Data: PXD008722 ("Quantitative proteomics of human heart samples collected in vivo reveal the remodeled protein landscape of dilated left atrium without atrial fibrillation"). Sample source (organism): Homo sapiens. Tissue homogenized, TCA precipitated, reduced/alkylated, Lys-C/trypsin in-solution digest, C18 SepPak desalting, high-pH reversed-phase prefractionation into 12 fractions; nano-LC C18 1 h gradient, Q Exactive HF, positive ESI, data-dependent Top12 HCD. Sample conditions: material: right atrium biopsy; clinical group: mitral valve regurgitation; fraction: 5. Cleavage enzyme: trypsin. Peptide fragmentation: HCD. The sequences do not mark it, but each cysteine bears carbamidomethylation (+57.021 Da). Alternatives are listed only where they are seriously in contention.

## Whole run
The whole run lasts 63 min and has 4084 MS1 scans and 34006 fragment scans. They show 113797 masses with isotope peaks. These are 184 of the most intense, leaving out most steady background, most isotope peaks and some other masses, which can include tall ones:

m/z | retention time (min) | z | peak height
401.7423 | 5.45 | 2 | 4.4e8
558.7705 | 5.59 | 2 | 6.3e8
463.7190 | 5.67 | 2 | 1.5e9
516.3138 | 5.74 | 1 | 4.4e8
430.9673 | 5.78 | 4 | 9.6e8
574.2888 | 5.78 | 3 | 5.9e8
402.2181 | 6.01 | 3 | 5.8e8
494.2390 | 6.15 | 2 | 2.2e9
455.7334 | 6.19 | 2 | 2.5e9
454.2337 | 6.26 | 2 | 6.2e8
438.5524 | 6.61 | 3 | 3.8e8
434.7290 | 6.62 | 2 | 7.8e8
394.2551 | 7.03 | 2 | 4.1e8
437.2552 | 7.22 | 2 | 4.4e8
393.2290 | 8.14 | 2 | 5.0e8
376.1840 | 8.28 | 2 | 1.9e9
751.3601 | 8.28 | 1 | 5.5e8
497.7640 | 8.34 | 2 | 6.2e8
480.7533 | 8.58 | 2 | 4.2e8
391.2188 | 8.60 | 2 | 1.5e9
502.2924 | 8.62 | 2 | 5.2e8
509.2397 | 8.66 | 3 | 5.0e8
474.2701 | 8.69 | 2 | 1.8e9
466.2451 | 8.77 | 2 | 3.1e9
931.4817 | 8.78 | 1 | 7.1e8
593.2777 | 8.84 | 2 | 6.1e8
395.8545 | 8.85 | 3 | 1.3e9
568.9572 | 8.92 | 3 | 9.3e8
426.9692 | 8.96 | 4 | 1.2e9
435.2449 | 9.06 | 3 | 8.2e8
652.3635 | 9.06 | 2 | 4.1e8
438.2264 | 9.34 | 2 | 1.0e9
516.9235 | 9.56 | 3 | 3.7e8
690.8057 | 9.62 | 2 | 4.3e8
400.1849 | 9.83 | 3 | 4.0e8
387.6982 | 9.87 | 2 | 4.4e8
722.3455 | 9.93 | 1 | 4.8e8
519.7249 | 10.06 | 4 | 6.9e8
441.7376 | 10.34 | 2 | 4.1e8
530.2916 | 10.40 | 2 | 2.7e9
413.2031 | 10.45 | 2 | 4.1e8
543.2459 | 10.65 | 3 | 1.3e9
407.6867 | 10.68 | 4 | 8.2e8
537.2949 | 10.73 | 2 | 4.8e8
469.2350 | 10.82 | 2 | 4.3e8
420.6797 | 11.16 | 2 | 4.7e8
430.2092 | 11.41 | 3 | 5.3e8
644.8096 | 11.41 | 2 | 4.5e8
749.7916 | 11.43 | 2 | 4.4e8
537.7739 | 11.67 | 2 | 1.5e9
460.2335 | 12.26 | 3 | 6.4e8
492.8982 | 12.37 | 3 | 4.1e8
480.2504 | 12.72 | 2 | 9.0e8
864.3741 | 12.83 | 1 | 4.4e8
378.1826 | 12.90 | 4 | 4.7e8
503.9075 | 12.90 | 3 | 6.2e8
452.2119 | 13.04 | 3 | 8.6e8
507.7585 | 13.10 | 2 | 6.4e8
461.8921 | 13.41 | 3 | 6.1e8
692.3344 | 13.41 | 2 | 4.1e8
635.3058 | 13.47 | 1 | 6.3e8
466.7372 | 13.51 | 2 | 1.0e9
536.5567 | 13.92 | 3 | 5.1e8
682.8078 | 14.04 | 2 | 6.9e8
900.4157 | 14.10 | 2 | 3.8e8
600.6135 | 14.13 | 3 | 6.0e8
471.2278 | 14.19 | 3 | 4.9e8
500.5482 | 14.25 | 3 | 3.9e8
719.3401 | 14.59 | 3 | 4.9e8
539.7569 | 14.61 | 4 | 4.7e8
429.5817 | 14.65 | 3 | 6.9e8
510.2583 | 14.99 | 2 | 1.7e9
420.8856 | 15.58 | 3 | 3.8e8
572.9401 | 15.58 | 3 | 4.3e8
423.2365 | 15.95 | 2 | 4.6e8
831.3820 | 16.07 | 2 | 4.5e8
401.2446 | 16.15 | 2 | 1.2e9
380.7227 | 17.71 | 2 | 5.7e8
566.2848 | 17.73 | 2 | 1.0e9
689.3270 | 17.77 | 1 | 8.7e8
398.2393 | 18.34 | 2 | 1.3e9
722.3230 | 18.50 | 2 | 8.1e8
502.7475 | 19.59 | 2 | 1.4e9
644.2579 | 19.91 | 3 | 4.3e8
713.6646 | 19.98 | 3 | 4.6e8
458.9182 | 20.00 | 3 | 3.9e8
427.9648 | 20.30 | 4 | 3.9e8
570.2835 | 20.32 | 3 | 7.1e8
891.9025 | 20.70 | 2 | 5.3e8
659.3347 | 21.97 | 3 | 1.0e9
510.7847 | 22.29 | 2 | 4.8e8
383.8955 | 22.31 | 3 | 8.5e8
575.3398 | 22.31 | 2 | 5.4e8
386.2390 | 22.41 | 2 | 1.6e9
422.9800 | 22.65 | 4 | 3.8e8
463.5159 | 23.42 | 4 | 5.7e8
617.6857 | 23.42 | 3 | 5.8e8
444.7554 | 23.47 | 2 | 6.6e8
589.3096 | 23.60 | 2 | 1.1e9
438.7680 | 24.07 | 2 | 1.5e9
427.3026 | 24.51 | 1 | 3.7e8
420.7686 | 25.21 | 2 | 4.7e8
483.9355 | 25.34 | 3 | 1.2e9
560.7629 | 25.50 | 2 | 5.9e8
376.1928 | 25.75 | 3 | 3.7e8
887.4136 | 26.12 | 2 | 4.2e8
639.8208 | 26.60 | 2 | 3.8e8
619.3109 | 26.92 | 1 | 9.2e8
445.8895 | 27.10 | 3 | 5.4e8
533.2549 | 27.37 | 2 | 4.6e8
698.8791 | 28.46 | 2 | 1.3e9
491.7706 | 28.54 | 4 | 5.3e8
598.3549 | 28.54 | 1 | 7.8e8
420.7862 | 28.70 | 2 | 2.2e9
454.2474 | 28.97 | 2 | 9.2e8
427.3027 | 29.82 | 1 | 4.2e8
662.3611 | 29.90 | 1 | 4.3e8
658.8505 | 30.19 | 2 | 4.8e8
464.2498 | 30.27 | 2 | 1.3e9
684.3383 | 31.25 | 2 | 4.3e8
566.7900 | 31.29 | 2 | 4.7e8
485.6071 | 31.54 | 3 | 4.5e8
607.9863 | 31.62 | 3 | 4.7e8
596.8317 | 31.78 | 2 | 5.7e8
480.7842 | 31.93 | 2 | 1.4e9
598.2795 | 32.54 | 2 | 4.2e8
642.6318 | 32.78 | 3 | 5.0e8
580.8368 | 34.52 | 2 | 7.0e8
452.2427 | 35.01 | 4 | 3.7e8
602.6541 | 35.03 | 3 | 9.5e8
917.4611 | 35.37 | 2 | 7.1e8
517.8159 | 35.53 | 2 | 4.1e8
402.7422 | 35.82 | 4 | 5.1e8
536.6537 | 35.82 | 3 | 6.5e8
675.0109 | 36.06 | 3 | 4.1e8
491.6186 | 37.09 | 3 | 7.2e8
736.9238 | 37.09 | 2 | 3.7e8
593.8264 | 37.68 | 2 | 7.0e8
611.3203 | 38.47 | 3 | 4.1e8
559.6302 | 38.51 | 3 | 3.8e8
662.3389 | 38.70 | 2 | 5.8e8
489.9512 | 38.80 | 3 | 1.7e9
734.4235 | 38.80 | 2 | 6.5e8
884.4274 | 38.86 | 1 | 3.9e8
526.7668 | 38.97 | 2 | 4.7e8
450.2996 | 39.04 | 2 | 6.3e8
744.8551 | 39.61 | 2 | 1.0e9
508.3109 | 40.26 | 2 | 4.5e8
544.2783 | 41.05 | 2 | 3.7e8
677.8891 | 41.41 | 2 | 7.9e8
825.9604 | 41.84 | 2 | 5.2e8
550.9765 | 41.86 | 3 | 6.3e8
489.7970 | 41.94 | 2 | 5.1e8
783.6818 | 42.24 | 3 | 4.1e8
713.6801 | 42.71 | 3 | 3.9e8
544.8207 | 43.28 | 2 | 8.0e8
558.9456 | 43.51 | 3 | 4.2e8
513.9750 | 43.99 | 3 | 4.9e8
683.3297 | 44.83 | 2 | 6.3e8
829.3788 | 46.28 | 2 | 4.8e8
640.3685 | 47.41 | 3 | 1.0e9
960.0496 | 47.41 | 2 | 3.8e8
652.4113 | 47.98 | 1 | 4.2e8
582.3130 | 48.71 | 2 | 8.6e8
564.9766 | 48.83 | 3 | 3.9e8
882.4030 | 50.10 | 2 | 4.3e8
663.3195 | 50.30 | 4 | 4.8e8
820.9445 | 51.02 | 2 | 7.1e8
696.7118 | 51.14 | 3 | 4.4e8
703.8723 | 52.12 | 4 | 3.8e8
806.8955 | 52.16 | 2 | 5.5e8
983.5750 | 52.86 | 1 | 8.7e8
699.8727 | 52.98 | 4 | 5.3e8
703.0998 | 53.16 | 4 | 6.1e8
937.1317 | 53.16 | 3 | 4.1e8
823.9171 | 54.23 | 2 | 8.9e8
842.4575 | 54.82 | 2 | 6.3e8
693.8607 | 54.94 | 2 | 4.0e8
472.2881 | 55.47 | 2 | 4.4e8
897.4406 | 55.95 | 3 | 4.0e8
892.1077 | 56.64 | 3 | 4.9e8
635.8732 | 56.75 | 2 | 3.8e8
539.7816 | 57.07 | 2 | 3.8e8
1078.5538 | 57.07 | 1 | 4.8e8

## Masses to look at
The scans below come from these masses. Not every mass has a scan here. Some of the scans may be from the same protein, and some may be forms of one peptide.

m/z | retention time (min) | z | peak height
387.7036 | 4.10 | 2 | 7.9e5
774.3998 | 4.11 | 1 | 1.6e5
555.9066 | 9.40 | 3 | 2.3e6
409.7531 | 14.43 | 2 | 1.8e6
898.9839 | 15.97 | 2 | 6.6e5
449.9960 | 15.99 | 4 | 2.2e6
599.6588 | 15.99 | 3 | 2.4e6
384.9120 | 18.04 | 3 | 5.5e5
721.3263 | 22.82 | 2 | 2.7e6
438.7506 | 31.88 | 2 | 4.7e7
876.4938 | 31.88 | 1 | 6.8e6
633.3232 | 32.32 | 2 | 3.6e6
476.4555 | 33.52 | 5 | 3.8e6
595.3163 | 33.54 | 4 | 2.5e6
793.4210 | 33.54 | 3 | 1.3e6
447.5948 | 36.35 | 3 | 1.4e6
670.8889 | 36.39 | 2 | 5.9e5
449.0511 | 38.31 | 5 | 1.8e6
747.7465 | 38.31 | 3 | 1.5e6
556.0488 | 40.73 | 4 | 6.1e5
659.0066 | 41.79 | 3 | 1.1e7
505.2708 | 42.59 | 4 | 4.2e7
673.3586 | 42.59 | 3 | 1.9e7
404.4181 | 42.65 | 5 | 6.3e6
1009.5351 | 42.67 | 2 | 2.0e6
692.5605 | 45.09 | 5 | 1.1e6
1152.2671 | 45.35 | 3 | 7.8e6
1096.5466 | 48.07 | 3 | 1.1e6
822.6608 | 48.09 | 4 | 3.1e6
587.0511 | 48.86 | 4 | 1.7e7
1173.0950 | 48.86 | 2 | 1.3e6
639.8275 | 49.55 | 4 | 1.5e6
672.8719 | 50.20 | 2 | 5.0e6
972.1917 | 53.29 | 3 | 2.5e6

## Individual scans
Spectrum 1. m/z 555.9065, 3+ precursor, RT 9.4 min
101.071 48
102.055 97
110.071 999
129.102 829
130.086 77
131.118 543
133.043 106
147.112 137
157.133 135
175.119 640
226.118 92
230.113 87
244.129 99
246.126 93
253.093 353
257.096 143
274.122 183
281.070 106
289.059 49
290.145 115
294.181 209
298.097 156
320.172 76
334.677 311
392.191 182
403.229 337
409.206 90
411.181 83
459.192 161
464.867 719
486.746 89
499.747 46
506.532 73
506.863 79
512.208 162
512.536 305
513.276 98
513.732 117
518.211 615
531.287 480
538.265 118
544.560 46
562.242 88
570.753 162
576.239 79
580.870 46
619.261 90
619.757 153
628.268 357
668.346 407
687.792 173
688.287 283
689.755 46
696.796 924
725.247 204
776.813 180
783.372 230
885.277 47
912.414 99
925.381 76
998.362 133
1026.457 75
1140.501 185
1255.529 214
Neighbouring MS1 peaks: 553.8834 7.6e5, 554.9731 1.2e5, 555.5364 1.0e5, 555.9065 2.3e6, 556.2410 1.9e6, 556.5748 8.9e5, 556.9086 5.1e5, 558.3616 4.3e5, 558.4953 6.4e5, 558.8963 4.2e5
Likeliest peptide: LCHDNNEDHQLDR
Confidence: secure
Fragment ions: y(1) 175.119, y(2) 290.145, y(3) 403.229, y(4) 531.287, y(5) 668.346, y(5)^2 334.677, y(6) 783.372, y(6)^2 392.191, y(7) 912.414, y(8) 1026.457, y(8)^2 513.732, y(9) 1140.501, y(9)^2 570.753, y(10) 1255.529, y(10)^2 628.268, y(11)^2 696.796, y(11)^3 464.867, y(12)^2 776.813, y(12)^3 518.211, b(2) 274.122, b(3) 411.181, b(8) 998.362, y(4)-18 513.276, y(9)-17^2 562.242, y(10)-18^2 619.261, y(10)-17^2 619.757, y(11)-18^2 687.792, y(11)-17^2 688.287, a(2) 246.126, internal-HD 253.093, internal-CH 298.097, immonium Q 101.071, immonium E 102.055, immonium H 110.071, immonium C(cam) 133.043

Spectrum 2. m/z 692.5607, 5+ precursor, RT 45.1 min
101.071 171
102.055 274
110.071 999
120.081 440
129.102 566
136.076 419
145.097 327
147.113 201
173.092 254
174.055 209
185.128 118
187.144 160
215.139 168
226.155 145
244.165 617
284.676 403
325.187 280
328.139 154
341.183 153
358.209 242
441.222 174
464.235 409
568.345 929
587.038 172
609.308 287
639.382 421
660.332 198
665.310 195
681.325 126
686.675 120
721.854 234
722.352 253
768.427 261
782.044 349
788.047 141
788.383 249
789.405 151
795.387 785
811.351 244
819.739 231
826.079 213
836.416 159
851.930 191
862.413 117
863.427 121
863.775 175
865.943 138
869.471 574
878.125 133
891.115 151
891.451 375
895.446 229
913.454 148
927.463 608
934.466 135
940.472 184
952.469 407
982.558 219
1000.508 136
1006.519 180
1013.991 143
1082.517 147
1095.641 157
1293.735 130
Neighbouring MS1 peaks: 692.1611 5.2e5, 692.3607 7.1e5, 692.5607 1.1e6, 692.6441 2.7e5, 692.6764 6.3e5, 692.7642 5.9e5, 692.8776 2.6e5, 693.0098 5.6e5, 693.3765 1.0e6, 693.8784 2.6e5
Likeliest peptide: IW(kyn)HHTFYNELRVAPEEHPVLLTEATLNPK
Confidence: outside chance
Fragment ions: y(1) 147.113, y(2) 244.165, y(3) 358.209, b(3) 441.222, b(13)^2 836.416, b(16)^2 1013.991, b(17)^2 1082.517, y(1)-18 129.102, y(2)-18 226.155, y(3)-17 341.183, y(12)-18^2 639.382, b(15)-18^2 940.472, internal-LNP 325.187, immonium E 102.055, immonium H 110.071, immonium F 120.081, immonium Y 136.076

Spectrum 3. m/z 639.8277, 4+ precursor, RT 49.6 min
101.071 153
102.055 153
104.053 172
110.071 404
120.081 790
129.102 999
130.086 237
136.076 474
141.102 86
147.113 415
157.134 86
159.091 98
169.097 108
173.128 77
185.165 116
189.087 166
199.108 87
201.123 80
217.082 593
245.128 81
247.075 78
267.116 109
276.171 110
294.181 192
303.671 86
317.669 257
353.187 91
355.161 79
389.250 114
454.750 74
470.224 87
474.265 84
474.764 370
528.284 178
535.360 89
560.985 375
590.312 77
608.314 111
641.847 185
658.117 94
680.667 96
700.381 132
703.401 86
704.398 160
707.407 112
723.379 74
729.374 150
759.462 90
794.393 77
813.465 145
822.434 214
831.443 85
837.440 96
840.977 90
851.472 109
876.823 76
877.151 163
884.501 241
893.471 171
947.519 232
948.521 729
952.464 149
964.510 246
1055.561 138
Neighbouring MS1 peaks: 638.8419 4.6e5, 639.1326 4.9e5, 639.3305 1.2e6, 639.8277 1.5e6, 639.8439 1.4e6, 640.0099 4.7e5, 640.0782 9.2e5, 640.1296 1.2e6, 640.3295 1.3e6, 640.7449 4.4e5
Likeliest peptide: FPNRLNLEAINYM(ox)AADGDFKIK
Confidence: probable
Fragment ions: y(1) 147.113, y(4) 535.360, y(6) 707.407, y(7) 822.434, y(8) 893.471, y(9) 964.510, b(2) 245.128, b(9) 1055.561, b(9)^2 528.284, b(11)^2 641.847, b(12)^2 723.379, y(1)-18 129.102, y(1)-17 130.086, immonium E 102.055, immonium M 104.053, immonium F 120.081, immonium Y 136.076

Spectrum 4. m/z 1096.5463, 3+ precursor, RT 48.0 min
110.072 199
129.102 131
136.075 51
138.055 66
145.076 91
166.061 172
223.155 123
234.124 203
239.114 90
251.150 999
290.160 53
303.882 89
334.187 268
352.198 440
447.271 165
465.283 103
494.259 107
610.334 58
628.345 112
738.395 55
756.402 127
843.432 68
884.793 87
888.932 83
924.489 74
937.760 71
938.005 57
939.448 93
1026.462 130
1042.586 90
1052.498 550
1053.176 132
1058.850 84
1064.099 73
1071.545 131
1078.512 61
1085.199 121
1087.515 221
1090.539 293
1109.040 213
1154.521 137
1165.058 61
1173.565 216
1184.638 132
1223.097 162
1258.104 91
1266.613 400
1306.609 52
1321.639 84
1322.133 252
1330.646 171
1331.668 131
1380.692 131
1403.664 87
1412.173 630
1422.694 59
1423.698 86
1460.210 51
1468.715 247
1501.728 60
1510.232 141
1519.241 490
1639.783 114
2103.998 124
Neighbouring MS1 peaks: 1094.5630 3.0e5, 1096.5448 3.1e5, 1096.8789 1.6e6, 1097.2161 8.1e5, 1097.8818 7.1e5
Likeliest peptide: LHTIYQSVELPETHQMLLQTCRDFAEK
Confidence: secure
Fragment ions: y(4) 494.259, y(8) 1026.462, y(9) 1154.521, y(11) 1380.692, y(13) 1639.783, y(15)^2 939.448, y(17) 2103.998, y(17)^2 1052.498, y(18)^2 1109.040, y(19)^2 1173.565, y(20)^2 1223.097, y(21)^2 1266.613, y(22)^2 1330.646, y(23)^2 1412.173, y(24)^2 1468.715, y(25)^2 1519.241, y(26)^3 1058.850, b(2) 251.150, b(3) 352.198, b(4) 465.283, b(5) 628.345, b(6) 756.402, b(7) 843.432, b(9) 1071.545, b(10) 1184.638, y(1)-18 129.102, y(19)-17^2 1165.058, y(21)-17^2 1258.104, y(22)-18^2 1321.639, y(22)-17^2 1322.133, y(23)-17^2 1403.664, y(24)-17^2 1460.210, y(25)-18^2 1510.232, b(3)-18 334.187, b(4)-18 447.271, b(5)-18 610.334, b(6)-18 738.395, b(8)-18 924.489, b(22)-17^2 1331.668, a(2) 223.155, precursor-18^3 1090.539, internal-HT 239.114, immonium H 110.072, immonium Y 136.075

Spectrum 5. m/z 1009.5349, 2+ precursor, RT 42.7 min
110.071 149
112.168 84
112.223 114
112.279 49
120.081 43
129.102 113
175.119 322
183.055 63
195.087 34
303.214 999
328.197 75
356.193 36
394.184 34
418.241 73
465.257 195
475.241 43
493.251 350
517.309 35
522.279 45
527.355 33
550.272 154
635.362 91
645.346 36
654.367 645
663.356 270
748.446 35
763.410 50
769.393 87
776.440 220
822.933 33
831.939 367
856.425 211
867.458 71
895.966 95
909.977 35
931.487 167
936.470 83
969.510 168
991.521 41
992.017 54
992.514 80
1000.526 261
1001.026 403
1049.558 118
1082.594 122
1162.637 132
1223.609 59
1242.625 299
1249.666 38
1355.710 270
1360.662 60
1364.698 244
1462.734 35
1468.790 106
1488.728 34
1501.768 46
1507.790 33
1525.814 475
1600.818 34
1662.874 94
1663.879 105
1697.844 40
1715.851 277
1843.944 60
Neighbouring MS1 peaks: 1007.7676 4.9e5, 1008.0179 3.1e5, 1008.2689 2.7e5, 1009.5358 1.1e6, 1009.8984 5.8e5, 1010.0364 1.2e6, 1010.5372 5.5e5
Likeliest peptide: GVAGAHGLLCLLSDHVDKR
Confidence: secure
Fragment ions: y(1) 175.119, y(2) 303.214, y(3) 418.241, y(4) 517.309, y(5) 654.367, y(6) 769.393, y(7) 856.425, y(8) 969.510, y(9) 1082.594, y(10) 1242.625, y(11) 1355.710, y(12) 1468.790, y(13) 1525.814, y(13)^2 763.410, y(14) 1662.874, y(14)^2 831.939, y(15)^2 867.458, y(16)^2 895.966, y(17)^2 931.487, b(5) 356.193, b(6) 493.251, b(7) 550.272, b(8) 663.356, b(9) 776.440, b(10) 936.470, b(11) 1049.558, b(12) 1162.637, b(13) 1249.666, b(14) 1364.698, b(15) 1501.768, b(16) 1600.818, b(17) 1715.851, b(18) 1843.944, y(13)-18 1507.790, y(14)-18^2 822.933, b(6)-18 475.241, b(8)-18 645.346, b(17)-18 1697.844, a(2) 129.102, a(5) 328.197, a(6) 465.257, a(7) 522.279, a(8) 635.362, a(9) 748.446, precursor-18^2 1000.526, precursor-17^2 1001.026, internal-HG 195.087, immonium H 110.071, y(14) iso1 1663.879

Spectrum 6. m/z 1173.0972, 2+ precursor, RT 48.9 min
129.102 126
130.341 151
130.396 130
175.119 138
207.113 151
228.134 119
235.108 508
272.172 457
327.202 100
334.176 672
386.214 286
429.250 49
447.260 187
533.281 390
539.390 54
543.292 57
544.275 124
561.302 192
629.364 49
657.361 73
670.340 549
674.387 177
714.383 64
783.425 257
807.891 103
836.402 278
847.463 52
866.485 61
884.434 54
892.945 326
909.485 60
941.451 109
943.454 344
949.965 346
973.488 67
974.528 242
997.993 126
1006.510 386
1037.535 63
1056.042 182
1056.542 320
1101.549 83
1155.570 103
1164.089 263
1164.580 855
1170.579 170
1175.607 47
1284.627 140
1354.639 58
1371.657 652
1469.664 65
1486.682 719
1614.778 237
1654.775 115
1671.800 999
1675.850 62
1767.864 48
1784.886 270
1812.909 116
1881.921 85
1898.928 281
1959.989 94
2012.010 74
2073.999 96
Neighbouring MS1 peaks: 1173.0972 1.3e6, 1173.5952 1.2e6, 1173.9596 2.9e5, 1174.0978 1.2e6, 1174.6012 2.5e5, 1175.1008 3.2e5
Likeliest peptide: SFVLNLGKDSNNLCLHFNPR
Confidence: secure
Fragment ions: y(1) 175.119, y(2) 272.172, y(3) 386.214, y(4) 533.281, y(5) 670.340, y(6) 783.425, y(7) 943.454, y(8) 1056.542, y(9) 1170.579, y(10) 1284.627, y(11) 1371.657, y(12) 1486.682, y(13) 1614.778, y(13)^2 807.891, y(14) 1671.800, y(14)^2 836.402, y(15) 1784.886, y(15)^2 892.945, y(16) 1898.928, y(16)^2 949.965, y(17) 2012.010, y(17)^2 1006.510, y(18)^2 1056.042, b(2) 235.108, b(3) 334.176, b(4) 447.260, b(5) 561.302, b(6) 674.387, b(9) 974.528, b(11) 1175.607, b(15) 1675.850, b(16) 1812.909, b(17) 1959.989, b(18) 2073.999, y(11)-17 1354.639, y(12)-17 1469.664, y(14)-17 1654.775, y(15)-17 1767.864, y(15)-17^2 884.434, y(16)-17^2 941.451, y(17)-17^2 997.993, b(4)-18 429.250, b(5)-18 543.292, b(5)-17 544.275, b(6)-17 657.361, b(7)-17 714.383, a(2) 207.113, precursor-18^2 1164.089, precursor-17^2 1164.580, internal-LN 228.134, internal-VLN 327.202

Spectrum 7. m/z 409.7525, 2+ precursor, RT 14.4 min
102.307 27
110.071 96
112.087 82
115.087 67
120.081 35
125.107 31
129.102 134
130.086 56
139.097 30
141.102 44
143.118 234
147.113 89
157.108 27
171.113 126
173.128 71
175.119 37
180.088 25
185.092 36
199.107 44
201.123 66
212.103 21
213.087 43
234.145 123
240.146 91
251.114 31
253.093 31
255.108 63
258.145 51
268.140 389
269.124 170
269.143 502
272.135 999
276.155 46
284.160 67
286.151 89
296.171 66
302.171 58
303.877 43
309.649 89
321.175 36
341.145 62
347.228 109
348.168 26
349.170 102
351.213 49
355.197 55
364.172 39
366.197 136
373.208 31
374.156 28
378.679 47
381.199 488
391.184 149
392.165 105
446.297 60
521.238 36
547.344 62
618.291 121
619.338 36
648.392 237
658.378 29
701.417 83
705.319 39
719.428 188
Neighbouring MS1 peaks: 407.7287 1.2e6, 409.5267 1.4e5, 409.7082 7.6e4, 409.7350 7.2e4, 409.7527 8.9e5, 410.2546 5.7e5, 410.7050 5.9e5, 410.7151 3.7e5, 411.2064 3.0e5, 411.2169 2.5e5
Likeliest peptide: VATTVISK
Confidence: secure
Fragment ions: y(1) 147.113, y(2) 234.145, y(3) 347.228, y(4) 446.297, y(5) 547.344, y(6) 648.392, y(7) 719.428, b(2) 171.113, b(4) 373.208, y(1)-18 129.102, y(1)-17 130.086, y(7)-18 701.417, y(7)-18^2 351.213, b(4)-18 355.197, a(2) 143.118, internal-TTV-18 284.160, internal-TTV 302.171

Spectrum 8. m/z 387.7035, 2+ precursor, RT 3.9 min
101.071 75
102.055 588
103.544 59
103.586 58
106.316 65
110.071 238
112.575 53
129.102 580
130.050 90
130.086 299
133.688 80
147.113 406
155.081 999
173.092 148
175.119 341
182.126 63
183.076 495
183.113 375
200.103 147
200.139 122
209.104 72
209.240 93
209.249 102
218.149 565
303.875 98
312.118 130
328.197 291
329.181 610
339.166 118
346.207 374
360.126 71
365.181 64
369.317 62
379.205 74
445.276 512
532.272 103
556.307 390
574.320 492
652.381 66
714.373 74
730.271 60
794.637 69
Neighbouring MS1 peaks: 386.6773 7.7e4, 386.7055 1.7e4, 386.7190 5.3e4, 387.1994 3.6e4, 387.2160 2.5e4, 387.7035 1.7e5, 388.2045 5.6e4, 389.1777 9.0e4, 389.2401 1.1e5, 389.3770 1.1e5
Likeliest peptide: EAEVQAK
Confidence: secure
Fragment ions: y(1) 147.113, y(2) 218.149, y(3) 346.207, y(4) 445.276, y(5) 574.320, y(1)-18 129.102, y(1)-17 130.086, y(2)-18 200.139, y(3)-18 328.197, y(3)-17 329.181, y(5)-18 556.307, b(2)-18 183.076, b(3)-18 312.118, a(1) 102.055, a(2) 173.092, internal-QA 200.103, immonium Q 101.071

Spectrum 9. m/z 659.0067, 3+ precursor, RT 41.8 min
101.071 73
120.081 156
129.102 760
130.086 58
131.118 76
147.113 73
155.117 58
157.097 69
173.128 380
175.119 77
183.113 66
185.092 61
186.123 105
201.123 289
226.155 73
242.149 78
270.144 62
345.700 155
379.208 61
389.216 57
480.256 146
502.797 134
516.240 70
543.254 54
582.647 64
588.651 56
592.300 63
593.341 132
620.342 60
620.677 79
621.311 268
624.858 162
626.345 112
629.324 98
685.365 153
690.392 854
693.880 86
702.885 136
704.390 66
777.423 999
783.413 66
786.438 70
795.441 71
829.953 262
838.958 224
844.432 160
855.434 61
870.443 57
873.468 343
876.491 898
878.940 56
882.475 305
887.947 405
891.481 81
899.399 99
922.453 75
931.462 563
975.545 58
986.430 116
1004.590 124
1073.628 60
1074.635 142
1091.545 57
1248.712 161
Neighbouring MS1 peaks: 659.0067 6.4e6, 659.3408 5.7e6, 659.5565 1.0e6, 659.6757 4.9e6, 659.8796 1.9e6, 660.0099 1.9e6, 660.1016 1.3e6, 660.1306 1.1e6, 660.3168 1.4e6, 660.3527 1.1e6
Likeliest peptide: ISSGKSS(ph)PFKVSPLTFGR
Confidence: favoured
Other candidates: ISSGKS(ph)SPFKVSPLTFGR, outside chance
Fragment ions, assuming the first: y(1) 175.119, y(3) 379.208, y(4) 480.256, y(5) 593.341, y(6) 690.392, y(6)^2 345.700, y(7) 777.423, y(7)^2 389.216, y(8) 876.491, y(9) 1004.590, y(9)^2 502.797, y(11) 1248.712, y(11)^2 624.858, y(15)^2 844.432, y(16)^2 887.947, y(16)^3 592.300, y(17)^2 931.462, y(17)^3 621.311, b(2) 201.123, y(13)-98^2 702.885, y(15)-98^2 795.441, y(16)-98^2 838.958, y(16)-18^2 878.940, y(17)-98^2 882.475, y(17)-18^2 922.453, b(2)-18 183.113, b(3)-18 270.144, b(7)-98 629.324, a(2) 173.128, precursor-98^3 626.345, internal-SP-28 157.097, internal-SP 185.092, internal-GK 186.123, immonium F 120.081

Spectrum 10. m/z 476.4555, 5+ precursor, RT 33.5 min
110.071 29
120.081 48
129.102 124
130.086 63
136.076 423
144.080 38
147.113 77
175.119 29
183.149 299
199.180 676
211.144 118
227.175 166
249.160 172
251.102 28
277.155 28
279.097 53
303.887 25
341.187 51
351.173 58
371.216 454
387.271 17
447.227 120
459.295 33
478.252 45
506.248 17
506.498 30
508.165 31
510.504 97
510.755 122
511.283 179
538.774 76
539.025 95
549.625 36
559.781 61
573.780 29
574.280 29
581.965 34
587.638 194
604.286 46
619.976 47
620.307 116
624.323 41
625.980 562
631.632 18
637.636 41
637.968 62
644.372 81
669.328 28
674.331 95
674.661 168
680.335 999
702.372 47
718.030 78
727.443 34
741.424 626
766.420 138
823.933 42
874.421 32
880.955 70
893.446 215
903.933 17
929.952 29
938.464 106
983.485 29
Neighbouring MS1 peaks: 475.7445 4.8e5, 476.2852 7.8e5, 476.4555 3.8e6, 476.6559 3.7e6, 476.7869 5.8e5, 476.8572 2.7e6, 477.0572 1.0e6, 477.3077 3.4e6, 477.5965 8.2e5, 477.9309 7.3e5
Likeliest peptide: LLIYDNN(deam)KRPSGIPDRFSGSK
Confidence: probable
Other candidates: LLIYDN(deam)NKRPSGIPDRFSGSK, outside chance
Fragment ions, assuming the first: y(1) 147.113, y(6)^2 341.187, y(8) 893.446, y(8)^2 447.227, y(12)^2 624.323, y(13)^2 702.372, y(14)^2 766.420, y(14)^3 511.283, y(15)^2 823.933, y(15)^3 549.625, y(16)^2 880.955, y(16)^3 587.638, y(17)^2 938.464, y(17)^3 625.980, y(18)^3 680.335, y(19)^3 718.030, b(2) 227.175, y(1)-18 129.102, y(1)-17 130.086, y(17)-17^2 929.952, a(2) 199.180, internal-IP-28 183.149, internal-IP 211.144, internal-IY-28 249.160, internal-YD-28 251.102, internal-IY 277.155, internal-YD 279.097, internal-YDNN(deam) 508.165, immonium F 120.081, immonium Y 136.076

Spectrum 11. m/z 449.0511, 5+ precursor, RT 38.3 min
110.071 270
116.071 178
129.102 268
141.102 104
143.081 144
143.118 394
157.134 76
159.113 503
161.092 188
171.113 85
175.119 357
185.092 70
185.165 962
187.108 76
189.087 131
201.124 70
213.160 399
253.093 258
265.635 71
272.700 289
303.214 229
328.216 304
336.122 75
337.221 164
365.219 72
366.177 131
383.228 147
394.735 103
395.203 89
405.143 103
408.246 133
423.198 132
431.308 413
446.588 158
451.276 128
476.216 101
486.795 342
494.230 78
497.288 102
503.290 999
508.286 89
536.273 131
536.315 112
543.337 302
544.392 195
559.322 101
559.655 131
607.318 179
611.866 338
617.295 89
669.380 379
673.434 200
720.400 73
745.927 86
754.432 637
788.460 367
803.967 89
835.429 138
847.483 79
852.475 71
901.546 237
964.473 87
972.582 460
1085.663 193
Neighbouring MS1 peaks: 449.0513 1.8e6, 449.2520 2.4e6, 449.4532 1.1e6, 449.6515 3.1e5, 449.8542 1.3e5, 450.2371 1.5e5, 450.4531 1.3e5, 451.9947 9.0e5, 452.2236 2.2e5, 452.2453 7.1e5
Likeliest peptide: VISTM(ox)SVGIDHLALDEIKKR
Confidence: secure
Fragment ions: y(1) 175.119, y(2) 303.214, y(3) 431.308, y(4) 544.392, y(4)^2 272.700, y(5) 673.434, y(5)^2 337.221, y(6) 788.460, y(6)^2 394.735, y(7) 901.546, y(7)^2 451.276, y(8) 972.582, y(8)^2 486.795, y(9) 1085.663, y(9)^2 543.337, y(10)^2 611.866, y(10)^3 408.246, y(11)^2 669.380, y(11)^3 446.588, y(13)^2 754.432, y(13)^3 503.290, y(14)^2 803.967, y(14)^3 536.315, y(15)^2 847.483, b(2) 213.160, y(5)-18^2 328.216, b(4)-18 383.228, b(6)-18 617.295, a(2) 185.165, internal-GI-28 143.118, internal-SV-28 159.113, internal-ST-28 161.092, internal-GI 171.113, internal-SV 187.108, internal-ST 189.087, internal-IS 201.124, internal-DH 253.093, internal-STM(ox) 336.122, internal-IDH 366.177, internal-GIDH 423.198, immonium H 110.071

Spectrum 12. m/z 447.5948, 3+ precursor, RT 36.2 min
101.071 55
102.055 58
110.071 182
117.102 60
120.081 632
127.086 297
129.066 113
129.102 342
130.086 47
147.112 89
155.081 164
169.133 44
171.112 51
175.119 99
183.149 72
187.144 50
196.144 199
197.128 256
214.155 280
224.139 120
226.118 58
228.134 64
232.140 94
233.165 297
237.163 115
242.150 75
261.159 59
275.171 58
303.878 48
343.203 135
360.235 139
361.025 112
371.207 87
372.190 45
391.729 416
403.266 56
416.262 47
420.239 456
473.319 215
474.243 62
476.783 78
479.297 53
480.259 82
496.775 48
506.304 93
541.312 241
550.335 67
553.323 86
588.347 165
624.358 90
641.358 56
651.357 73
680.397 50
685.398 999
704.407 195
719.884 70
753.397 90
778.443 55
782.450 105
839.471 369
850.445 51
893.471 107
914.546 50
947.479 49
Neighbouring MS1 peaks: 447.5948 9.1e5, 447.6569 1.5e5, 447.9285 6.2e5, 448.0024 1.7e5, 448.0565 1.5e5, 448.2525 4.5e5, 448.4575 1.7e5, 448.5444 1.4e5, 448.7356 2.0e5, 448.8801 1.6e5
Likeliest peptide: QIFIGPPDIKGR
Confidence: secure
Fragment ions: y(1) 175.119, y(2) 232.140, y(3) 360.235, y(4) 473.319, y(4)^2 237.163, y(5) 588.347, y(6) 685.398, y(6)^2 343.203, y(7) 782.450, y(7)^2 391.729, y(8) 839.471, y(8)^2 420.239, y(9)^2 476.783, b(2) 242.150, b(2)-18 224.139, b(3)-18 371.207, b(3)-17 372.190, b(5)-18 541.312, b(8)-18 850.445, a(1) 101.071, a(2) 214.155, internal-GP-28 127.086, internal-GP 155.081, internal-IG 171.112, internal-IF-28 233.165, internal-IF 261.159, immonium F 120.081

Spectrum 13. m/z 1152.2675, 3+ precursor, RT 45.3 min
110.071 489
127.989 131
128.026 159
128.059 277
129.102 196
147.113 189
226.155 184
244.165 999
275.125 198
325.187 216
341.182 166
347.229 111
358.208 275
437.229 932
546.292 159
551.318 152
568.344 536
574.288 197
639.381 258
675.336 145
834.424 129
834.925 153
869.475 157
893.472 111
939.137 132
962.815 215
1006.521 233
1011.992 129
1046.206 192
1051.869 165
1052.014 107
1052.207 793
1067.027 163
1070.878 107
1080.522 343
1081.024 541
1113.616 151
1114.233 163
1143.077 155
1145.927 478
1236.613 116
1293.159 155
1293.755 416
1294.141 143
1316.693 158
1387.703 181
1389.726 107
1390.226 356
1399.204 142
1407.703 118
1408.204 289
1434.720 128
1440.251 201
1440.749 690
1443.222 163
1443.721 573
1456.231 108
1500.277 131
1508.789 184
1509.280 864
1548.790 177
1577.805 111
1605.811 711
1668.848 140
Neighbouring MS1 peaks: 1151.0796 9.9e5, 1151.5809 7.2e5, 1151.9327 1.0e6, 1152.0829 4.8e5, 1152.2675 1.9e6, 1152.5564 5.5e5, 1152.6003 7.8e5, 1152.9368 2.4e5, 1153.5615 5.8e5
Likeliest peptide: IWHHTFYNELRVAPEEHPVLLTEATLNPK
Confidence: probable
Fragment ions: y(1) 147.113, y(2) 244.165, y(3) 358.208, b(3) 437.229, b(4) 574.288, b(5) 675.336, b(13)^2 834.424, b(16)^2 1011.992, b(17)^2 1080.522, y(1)-18 129.102, y(2)-18 226.155, y(3)-17 341.182, y(12)-18^2 639.381, a(4) 546.292, internal-LNP 325.187, immonium H 110.071, b(13)^2 iso1 834.925, b(17)^2 iso1 1081.024

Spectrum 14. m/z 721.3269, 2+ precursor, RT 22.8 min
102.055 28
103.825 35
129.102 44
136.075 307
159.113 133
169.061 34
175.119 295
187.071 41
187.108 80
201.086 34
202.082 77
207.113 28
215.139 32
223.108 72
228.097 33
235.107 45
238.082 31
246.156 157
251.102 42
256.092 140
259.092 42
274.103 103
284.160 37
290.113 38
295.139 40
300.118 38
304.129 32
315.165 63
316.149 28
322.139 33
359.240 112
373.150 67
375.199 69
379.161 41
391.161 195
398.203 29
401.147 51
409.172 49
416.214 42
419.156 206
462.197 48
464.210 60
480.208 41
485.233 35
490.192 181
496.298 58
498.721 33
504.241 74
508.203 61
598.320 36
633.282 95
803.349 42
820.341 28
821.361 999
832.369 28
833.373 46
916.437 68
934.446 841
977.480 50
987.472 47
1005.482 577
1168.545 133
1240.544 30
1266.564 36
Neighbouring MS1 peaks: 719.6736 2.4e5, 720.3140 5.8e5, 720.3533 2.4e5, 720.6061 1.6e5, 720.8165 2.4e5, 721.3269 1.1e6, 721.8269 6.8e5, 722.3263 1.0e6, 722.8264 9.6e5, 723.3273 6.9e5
Likeliest peptide: EGSYALTSEEAER
Confidence: secure
Fragment ions: y(1) 175.119, y(3) 375.199, y(4) 504.241, y(5) 633.282, y(7) 821.361, y(8) 934.446, y(9) 1005.482, y(10) 1168.545, b(2) 187.071, b(3) 274.103, b(5) 508.203, y(7)-18 803.349, y(8)-18 916.437, y(9)-18 987.472, b(2)-18 169.061, b(3)-18 256.092, b(4)-18 419.156, b(5)-18 490.192, a(1) 102.055, a(5) 480.208, internal-EA 201.086, internal-YA-28 207.113, internal-LT 215.139, internal-SY-28 223.108, internal-YA 235.107, internal-SY 251.102, internal-EE 259.092, internal-SYA-18 304.129, internal-SYA 322.139, internal-GSYA 379.161, immonium Y 136.075

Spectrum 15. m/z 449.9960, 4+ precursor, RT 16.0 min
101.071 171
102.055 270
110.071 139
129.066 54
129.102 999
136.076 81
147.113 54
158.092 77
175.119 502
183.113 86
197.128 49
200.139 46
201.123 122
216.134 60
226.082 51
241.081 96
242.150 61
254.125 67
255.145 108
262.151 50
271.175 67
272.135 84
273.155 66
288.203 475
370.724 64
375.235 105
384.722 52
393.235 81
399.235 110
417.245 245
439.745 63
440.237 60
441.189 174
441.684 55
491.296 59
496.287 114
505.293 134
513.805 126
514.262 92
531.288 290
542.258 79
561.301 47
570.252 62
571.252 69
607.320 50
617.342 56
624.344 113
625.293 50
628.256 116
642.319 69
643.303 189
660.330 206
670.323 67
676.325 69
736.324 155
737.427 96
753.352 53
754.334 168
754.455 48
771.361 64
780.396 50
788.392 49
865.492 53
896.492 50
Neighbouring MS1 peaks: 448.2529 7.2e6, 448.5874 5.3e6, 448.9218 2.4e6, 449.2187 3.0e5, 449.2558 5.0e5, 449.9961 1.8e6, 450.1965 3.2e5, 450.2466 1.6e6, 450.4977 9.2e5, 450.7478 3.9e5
Likeliest peptide: GSKPGKNVQLQENEIR
Confidence: secure
Fragment ions: y(1) 175.119, y(2) 288.203, y(3) 417.245, y(4) 531.288, y(5) 660.330, y(6) 788.392, b(3) 273.155, b(8)^2 384.722, b(9) 896.492, b(10)^2 505.293, y(1)-17 158.092, y(2)-17 271.175, y(3)-18 399.235, y(4)-17 514.262, y(5)-18 642.319, y(5)-17 643.303, y(6)-17 771.361, b(3)-18 255.145, b(9)-18^2 439.745, b(9)-17^2 440.237, b(10)-18^2 496.287, internal-SK 216.134, internal-QL 242.150, internal-PGKNVQ 624.344, immonium Q 101.071, immonium E 102.055

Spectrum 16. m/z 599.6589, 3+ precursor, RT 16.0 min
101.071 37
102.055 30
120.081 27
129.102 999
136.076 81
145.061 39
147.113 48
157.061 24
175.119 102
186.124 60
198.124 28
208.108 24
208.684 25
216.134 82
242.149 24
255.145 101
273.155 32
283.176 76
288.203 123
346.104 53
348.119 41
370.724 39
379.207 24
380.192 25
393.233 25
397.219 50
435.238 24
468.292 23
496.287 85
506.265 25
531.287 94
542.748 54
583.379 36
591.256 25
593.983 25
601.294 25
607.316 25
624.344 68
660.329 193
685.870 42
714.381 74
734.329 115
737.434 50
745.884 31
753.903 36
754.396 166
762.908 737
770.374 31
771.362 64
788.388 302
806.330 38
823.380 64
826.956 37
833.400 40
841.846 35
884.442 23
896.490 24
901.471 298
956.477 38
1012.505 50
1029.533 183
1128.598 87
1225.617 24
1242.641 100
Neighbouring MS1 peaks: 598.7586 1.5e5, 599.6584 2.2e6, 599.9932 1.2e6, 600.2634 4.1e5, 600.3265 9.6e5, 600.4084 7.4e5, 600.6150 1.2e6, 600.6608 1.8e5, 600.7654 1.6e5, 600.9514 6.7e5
The same neutral mass as scan 15, in a different charge state and at about the same time. The peaks in common include scan 15's b(3), b(9), y(1), y(2), y(4), y(5) and y(6).
Likeliest peptide: GSKPGKNVQLQENEIR
Confidence: secure
Fragment ions: y(1) 175.119, y(2) 288.203, y(4) 531.287, y(5) 660.329, y(6) 788.388, y(7) 901.471, y(8) 1029.533, y(9) 1128.598, y(10) 1242.641, y(11)^2 685.870, y(12)^2 714.381, y(13)^2 762.908, y(14)^2 826.956, b(2) 145.061, b(3) 273.155, b(9) 896.490, y(6)-18 770.374, y(6)-17 771.362, y(7)-17 884.442, y(8)-17 1012.505, y(8)-18^2 506.265, y(10)-17 1225.617, y(13)-18^2 753.903, y(13)-17^2 754.396, b(3)-18 255.145, b(10)-18^2 496.287, precursor-17^3 593.983, internal-GK 186.124, internal-SK-18 198.124, internal-SK 216.134, internal-QL 242.149, internal-KPG 283.176, internal-PGKN 397.219, internal-PGKNVQ 624.344, immonium Q 101.071, immonium E 102.055

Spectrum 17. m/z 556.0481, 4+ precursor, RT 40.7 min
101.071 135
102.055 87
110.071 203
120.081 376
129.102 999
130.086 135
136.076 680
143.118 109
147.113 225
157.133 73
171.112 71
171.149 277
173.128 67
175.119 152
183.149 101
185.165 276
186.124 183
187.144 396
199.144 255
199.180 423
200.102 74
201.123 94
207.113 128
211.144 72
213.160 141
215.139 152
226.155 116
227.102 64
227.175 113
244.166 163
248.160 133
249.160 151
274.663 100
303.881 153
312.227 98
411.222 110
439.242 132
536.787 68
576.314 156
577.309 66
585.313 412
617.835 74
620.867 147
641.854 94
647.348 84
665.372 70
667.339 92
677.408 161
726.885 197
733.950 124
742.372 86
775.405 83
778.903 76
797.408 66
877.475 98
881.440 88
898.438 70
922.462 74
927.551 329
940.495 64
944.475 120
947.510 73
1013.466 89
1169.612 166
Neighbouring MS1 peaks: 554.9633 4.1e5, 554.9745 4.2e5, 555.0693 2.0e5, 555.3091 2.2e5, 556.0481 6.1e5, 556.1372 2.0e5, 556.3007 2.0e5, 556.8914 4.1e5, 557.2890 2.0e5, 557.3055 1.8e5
Likeliest peptide: GKGLGYAQYLPKEQYLYTK at M+1
Confidence: secure
Fragment ions: y(1) 147.113, y(2) 248.160, y(3) 411.222, y(7) 944.475, y(8)^2 536.787, y(9) 1169.612, y(9)^2 585.313, y(10)^2 641.854, b(2) 186.124, b(6) 576.314, b(7) 647.348, b(8) 775.405, y(1)-18 129.102, y(1)-17 130.086, y(12)-17^2 778.903, immonium Q 101.071, immonium E 102.055, immonium Y 136.076

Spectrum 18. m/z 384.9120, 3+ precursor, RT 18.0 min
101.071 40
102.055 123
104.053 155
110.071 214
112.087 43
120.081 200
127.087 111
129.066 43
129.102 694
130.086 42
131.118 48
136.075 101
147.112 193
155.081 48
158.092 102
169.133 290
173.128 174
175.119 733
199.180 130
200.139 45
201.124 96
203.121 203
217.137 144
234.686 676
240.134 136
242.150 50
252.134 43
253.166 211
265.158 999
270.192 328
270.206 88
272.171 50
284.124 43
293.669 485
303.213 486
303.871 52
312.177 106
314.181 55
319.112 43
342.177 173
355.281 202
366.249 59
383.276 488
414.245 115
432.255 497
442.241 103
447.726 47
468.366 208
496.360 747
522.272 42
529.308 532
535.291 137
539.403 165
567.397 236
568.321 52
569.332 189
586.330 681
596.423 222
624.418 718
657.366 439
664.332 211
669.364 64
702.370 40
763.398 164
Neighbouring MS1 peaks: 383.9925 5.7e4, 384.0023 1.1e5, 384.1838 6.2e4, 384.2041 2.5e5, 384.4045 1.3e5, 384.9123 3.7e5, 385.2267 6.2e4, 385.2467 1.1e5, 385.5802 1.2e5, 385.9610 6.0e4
Likeliest peptide: LRLIAGPEKR
Confidence: secure
Fragment ions: y(1) 175.119, y(2) 303.213, y(3) 432.255, y(4) 529.308, y(4)^2 265.158, y(5) 586.330, y(5)^2 293.669, y(6) 657.366, b(2) 270.192, b(3) 383.276, b(4) 496.360, b(5) 567.397, b(6) 624.418, y(1)-17 158.092, y(3)-18 414.245, y(5)-18 568.321, b(2)-17 253.166, b(2)-17^2 127.087, b(3)-17 366.249, a(3) 355.281, a(4) 468.366, a(5) 539.403, a(6) 596.423, internal-AG-28 101.071, internal-AG 129.066, internal-GP 155.081, internal-IAG 242.150, internal-GPE 284.124, immonium E 102.055, immonium R-17 112.087

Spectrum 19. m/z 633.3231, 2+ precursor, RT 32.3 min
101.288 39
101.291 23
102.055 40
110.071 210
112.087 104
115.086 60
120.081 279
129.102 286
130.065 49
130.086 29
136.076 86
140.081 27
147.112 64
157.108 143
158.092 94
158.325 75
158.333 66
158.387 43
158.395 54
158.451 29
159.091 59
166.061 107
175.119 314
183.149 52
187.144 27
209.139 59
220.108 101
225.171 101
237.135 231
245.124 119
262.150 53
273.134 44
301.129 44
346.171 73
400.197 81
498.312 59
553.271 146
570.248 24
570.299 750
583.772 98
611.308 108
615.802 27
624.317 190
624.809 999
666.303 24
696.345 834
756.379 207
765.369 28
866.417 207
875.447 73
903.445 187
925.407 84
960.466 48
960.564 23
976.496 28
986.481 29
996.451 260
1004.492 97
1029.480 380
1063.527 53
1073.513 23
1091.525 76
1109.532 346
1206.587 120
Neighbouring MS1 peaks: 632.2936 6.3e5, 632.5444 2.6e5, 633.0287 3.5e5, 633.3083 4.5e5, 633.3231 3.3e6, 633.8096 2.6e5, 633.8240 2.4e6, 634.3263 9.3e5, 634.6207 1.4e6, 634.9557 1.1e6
Likeliest peptide: RLAGGDWFTSR
Confidence: secure
Fragment ions: y(1) 175.119, y(2) 262.150, y(5) 696.345, y(8) 925.407, y(9) 996.451, y(10) 1109.532, b(6) 570.299, b(7) 756.379, b(8) 903.445, b(9) 1004.492, b(10) 1091.525, y(1)-18 157.108, y(1)-17 158.092, y(2)-17 245.124, y(3)-17 346.171, b(6)-17 553.271, b(9)-18 986.481, b(10)-18 1073.513, a(8) 875.447, a(9) 976.496, a(10) 1063.527, precursor-18^2 624.317, precursor-17^2 624.809, immonium R-17 112.087, immonium F 120.081, immonium W 159.091

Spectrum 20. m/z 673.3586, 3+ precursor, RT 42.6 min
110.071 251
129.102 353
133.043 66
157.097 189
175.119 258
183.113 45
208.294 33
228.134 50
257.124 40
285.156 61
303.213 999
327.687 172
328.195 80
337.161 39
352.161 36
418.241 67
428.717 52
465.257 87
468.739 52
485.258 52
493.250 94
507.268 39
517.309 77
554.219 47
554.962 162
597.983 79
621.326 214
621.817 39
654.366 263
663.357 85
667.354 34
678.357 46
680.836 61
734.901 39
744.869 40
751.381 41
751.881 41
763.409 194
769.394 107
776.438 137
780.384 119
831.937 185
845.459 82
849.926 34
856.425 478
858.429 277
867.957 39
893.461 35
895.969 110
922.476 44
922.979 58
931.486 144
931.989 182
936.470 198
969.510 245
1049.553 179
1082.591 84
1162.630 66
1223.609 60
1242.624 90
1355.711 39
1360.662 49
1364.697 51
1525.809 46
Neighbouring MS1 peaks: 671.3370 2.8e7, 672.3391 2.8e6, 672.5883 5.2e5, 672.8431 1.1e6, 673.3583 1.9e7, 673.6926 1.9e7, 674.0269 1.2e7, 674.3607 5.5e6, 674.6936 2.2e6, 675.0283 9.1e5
Same neutral mass as scan 5, at another charge and at about the same time. Shared peaks include scan 5's y(9), y(10), y(11), y(13), y(13)^2, y(14)^2, y(16)^2 and y(17)^2.
Likeliest peptide: GVAGAHGLLCLLSDHVDKR
Confidence: secure
Fragment ions: y(1) 175.119, y(2) 303.213, y(3) 418.241, y(4) 517.309, y(5) 654.366, y(5)^2 327.687, y(6) 769.394, y(7) 856.425, y(7)^2 428.717, y(8) 969.510, y(8)^2 485.258, y(9) 1082.591, y(10) 1242.624, y(10)^2 621.817, y(11) 1355.711, y(11)^2 678.357, y(12)^2 734.901, y(13) 1525.809, y(13)^2 763.409, y(14)^2 831.937, y(16)^2 895.969, y(17)^2 931.486, y(17)^3 621.326, b(2) 157.097, b(3) 228.134, b(4) 285.156, b(6) 493.250, b(8) 663.357, b(9) 776.438, b(10) 936.470, b(10)^2 468.739, b(11) 1049.553, b(12) 1162.630, b(14) 1364.697, b(15)^2 751.381, b(17)^2 858.429, b(18)^2 922.476, y(17)-17^2 922.979, a(2) 129.102, a(6) 465.257, precursor-18^3 667.354, internal-AGAH 337.161, internal-DHV 352.161, immonium H 110.071, immonium C(cam) 133.043, b(15)^2 iso1 751.881, y(17)^2 iso1 931.989

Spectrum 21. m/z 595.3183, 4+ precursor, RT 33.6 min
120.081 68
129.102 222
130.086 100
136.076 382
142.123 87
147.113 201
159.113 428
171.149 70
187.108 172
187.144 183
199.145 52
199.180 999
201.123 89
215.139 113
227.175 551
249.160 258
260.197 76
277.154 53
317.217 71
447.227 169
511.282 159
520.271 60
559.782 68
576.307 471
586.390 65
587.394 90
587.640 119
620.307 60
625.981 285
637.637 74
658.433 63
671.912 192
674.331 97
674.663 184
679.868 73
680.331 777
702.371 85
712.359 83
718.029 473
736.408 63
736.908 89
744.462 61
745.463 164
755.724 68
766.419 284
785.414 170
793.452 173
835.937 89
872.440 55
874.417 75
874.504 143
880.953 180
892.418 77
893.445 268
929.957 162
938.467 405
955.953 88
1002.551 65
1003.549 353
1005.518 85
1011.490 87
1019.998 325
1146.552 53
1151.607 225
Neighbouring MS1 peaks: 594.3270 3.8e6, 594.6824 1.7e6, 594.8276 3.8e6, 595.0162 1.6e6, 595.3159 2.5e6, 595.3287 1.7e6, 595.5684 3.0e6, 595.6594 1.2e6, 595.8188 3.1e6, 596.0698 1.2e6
The same neutral mass as scan 10, at another charge and at about the same time. Recurring here: scan 10's y(14)^2, y(14)^3, y(16)^2, y(16)^3, y(17)^2, y(17)^3, y(18)^3 and y(19)^3.
Likeliest peptide: LLIYDNN(deam)KRPSGIPDRFSGSK
Confidence: uncertain
Other candidates: LLIYDN(deam)NKRPSGIPDRFSGSK, uncertain
Fragment ions, assuming the first: y(1) 147.113, y(8) 893.445, y(8)^2 447.227, y(13)^2 702.371, y(14)^2 766.419, y(14)^3 511.282, y(16)^2 880.953, y(16)^3 587.640, y(17)^2 938.467, y(17)^3 625.981, y(18)^2 1019.998, y(18)^3 680.331, y(19)^3 718.029, y(20)^3 755.724, b(2) 227.175, y(1)-18 129.102, y(1)-17 130.086, y(16)-17^2 872.440, y(17)-17^2 929.957, y(18)-17^2 1011.490, a(2) 199.180, internal-IY-28 249.160, internal-IY 277.154, immonium F 120.081, immonium Y 136.076

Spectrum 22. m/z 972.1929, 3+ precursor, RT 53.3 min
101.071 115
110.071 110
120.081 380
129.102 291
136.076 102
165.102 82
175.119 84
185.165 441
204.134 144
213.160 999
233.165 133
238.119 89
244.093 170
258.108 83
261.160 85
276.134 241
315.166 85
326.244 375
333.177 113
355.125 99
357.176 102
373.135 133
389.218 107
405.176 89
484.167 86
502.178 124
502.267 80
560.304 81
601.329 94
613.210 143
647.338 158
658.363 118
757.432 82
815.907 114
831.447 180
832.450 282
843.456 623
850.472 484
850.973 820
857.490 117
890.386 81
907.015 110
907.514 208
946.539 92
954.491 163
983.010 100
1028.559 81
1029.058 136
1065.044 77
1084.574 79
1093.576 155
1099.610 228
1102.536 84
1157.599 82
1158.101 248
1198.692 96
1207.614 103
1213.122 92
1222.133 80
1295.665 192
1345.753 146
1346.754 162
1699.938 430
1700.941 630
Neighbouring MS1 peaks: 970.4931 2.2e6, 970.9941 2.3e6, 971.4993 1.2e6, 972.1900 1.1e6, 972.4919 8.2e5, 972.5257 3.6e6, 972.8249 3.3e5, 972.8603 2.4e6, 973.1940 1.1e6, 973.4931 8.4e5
Likeliest peptide: VLIFQEENEIPASVFVKQPVSGAVEGK
Confidence: secure
Fragment ions: y(2) 204.134, y(3) 333.177, y(6) 560.304, y(7) 647.338, y(9) 843.456, y(11) 1099.610, y(13) 1345.753, y(17) 1699.938, y(17)^2 850.472, y(18)^2 907.015, y(20)^2 1028.559, y(22)^2 1157.599, b(2) 213.160, b(3) 326.244, b(9) 1102.536, y(1)-18 129.102, y(3)-18 315.166, y(10)-17 954.491, y(21)-17^2 1084.574, y(23)-17^2 1213.122, a(2) 185.165, internal-IF-28 233.165, internal-EN 244.093, internal-QE 258.108, internal-IF 261.160, internal-FQ 276.134, internal-EEN-18 355.125, internal-NEI 357.176, internal-EEN 373.135, internal-IFQ 389.218, internal-FQE 405.176, internal-EENE 502.178, internal-PASVF 502.267, immonium Q 101.071, immonium F 120.081, y(17)^2 iso1 850.973, y(18)^2 iso1 907.514, y(20)^2 iso1 1029.058, y(13) iso1 1346.754, y(17) iso1 1700.941

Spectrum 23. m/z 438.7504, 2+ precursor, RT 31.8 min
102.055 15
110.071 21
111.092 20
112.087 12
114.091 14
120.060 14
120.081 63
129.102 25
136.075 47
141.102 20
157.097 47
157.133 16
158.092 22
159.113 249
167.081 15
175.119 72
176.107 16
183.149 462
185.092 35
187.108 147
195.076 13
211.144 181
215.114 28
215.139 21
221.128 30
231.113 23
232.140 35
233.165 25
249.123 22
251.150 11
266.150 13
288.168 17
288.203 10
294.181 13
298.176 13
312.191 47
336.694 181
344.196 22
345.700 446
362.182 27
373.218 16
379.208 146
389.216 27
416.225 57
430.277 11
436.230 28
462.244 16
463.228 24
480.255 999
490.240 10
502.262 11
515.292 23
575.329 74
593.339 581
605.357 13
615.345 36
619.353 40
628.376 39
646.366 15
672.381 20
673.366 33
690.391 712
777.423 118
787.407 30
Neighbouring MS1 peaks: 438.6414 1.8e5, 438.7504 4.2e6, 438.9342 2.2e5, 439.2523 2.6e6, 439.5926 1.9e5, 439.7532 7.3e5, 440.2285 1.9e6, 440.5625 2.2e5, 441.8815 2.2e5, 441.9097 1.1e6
Likeliest peptide: VSPLTFGR
Confidence: secure
Fragment ions: y(1) 175.119, y(2) 232.140, y(3) 379.208, y(4) 480.255, y(5) 593.339, y(6) 690.391, y(6)^2 345.700, y(7) 777.423, y(7)^2 389.216, b(2) 187.108, y(1)-17 158.092, y(2)-17 215.114, y(3)-17 362.182, y(4)-18 462.244, y(4)-17 463.228, y(5)-18 575.329, y(5)-18^2 288.168, y(6)-18 672.381, y(6)-17 673.366, y(6)-18^2 336.694, b(3)-18 266.150, a(2) 159.113, internal-SP-28 157.097, internal-SP-18 167.081, internal-PL-28 183.149, internal-SP 185.092, internal-PL 211.144, internal-LT 215.139, internal-TF-28 221.128, internal-TF-18 231.113, internal-TF 249.123, internal-PLT-18 294.181, internal-SPL 298.176, internal-PLT 312.191, immonium R-17 112.087, immonium F 120.081

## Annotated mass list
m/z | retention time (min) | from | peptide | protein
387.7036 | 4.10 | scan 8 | EAEVQAK | SH3BGRL
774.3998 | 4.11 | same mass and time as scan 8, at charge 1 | EAEVQAK | SH3BGRL
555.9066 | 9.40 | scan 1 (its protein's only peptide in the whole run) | LCHDNNEDHQLDR | RCHY1 (rests on one peptide)
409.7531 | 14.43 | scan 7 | VATTVISK | SERPING1
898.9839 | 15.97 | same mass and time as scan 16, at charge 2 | GSKPGKNVQLQENEIR | PPP1CC
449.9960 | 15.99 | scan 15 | GSKPGKNVQLQENEIR | PPP1CC
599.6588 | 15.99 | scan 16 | GSKPGKNVQLQENEIR | PPP1CC
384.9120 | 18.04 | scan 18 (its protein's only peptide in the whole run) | LRLIAGPEKR | NAPRT (rests on one peptide)
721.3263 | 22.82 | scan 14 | EGSYALTSEEAER | CAVIN2
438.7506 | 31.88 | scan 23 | VSPLTFGR | CAVIN2
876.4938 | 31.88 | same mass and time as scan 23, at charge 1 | VSPLTFGR | CAVIN2
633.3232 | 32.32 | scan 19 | RLAGGDWFTSR | PPP2R1A
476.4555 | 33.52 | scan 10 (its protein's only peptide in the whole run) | LLIYDNN(deam)KRPSGIPDRFSGSK (site uncertain) | IGLV1-51 (rests on one peptide)
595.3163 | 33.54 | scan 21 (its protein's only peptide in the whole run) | LLIYDNN(deam)KRPSGIPDRFSGSK (site uncertain) | IGLV1-51 (rests on one peptide)
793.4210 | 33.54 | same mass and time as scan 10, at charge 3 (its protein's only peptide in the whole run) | LLIYDNN(deam)KRPSGIPDRFSGSK (site uncertain) | IGLV1-51 (rests on one peptide)
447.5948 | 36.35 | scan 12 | QIFIGPPDIKGR | AFG3L2
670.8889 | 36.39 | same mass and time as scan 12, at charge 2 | QIFIGPPDIKGR | AFG3L2
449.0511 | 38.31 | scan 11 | VISTM(ox)SVGIDHLALDEIKKR | GRHPR
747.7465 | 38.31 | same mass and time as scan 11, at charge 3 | VISTM(ox)SVGIDHLALDEIKKR | GRHPR
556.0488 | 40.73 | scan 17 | GKGLGYAQYLPKEQYLYTK at M+1 | AFG3L2
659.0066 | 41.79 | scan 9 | ISSGKSS(ph)PFKVSPLTFGR (site uncertain) | CAVIN2
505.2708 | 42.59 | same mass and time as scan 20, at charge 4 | GVAGAHGLLCLLSDHVDKR | GRHPR
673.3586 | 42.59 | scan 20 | GVAGAHGLLCLLSDHVDKR | GRHPR
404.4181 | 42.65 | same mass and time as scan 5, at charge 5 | GVAGAHGLLCLLSDHVDKR | GRHPR
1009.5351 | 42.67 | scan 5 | GVAGAHGLLCLLSDHVDKR | GRHPR
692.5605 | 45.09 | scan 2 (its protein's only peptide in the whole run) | IW(kyn)HHTFYNELRVAPEEHPVLLTEATLNPK (only a guess) | POTEF, if the peptide is right (rests on one peptide)
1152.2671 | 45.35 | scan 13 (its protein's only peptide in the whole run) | IWHHTFYNELRVAPEEHPVLLTEATLNPK | POTEF (rests on one peptide)
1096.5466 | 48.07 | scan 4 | LHTIYQSVELPETHQMLLQTCRDFAEK | ACADS
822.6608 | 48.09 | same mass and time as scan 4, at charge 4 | LHTIYQSVELPETHQMLLQTCRDFAEK | ACADS
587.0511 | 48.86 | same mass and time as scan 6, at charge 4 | SFVLNLGKDSNNLCLHFNPR | LGALS1
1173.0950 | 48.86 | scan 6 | SFVLNLGKDSNNLCLHFNPR | LGALS1
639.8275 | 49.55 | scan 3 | FPNRLNLEAINYM(ox)AADGDFKIK | LGALS1
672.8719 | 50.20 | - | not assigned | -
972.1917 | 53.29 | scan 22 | VLIFQEENEIPASVFVKQPVSGAVEGK | CAVIN2

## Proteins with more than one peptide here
- Scans 3 and 6: 2 peptides of Galectin-1 (LGALS1, P09382). These scans cover residues 30-49 and 109-130 of its 135 residues.
- Scans 5, 11 and 20: 2 peptides of Glyoxylate reductase/hydroxypyruvate reductase (GRHPR, Q9UBQ7). These scans cover residues 48-66 and 77-96 of its 328 residues.
- Scans 9, 14, 22 and 23: 4 peptides of Caveolae-associated protein 2 (CAVIN2, O95810). These scans cover residues 157-183, 282-299 and 396-408 of its 425 residues.
- Scans 12 and 17: 2 peptides of Mitochondrial inner membrane m-AAA protease component AFG3L2 (AFG3L2, Q9Y4W6). These scans cover residues 472-483 and 600-618 of its 797 residues.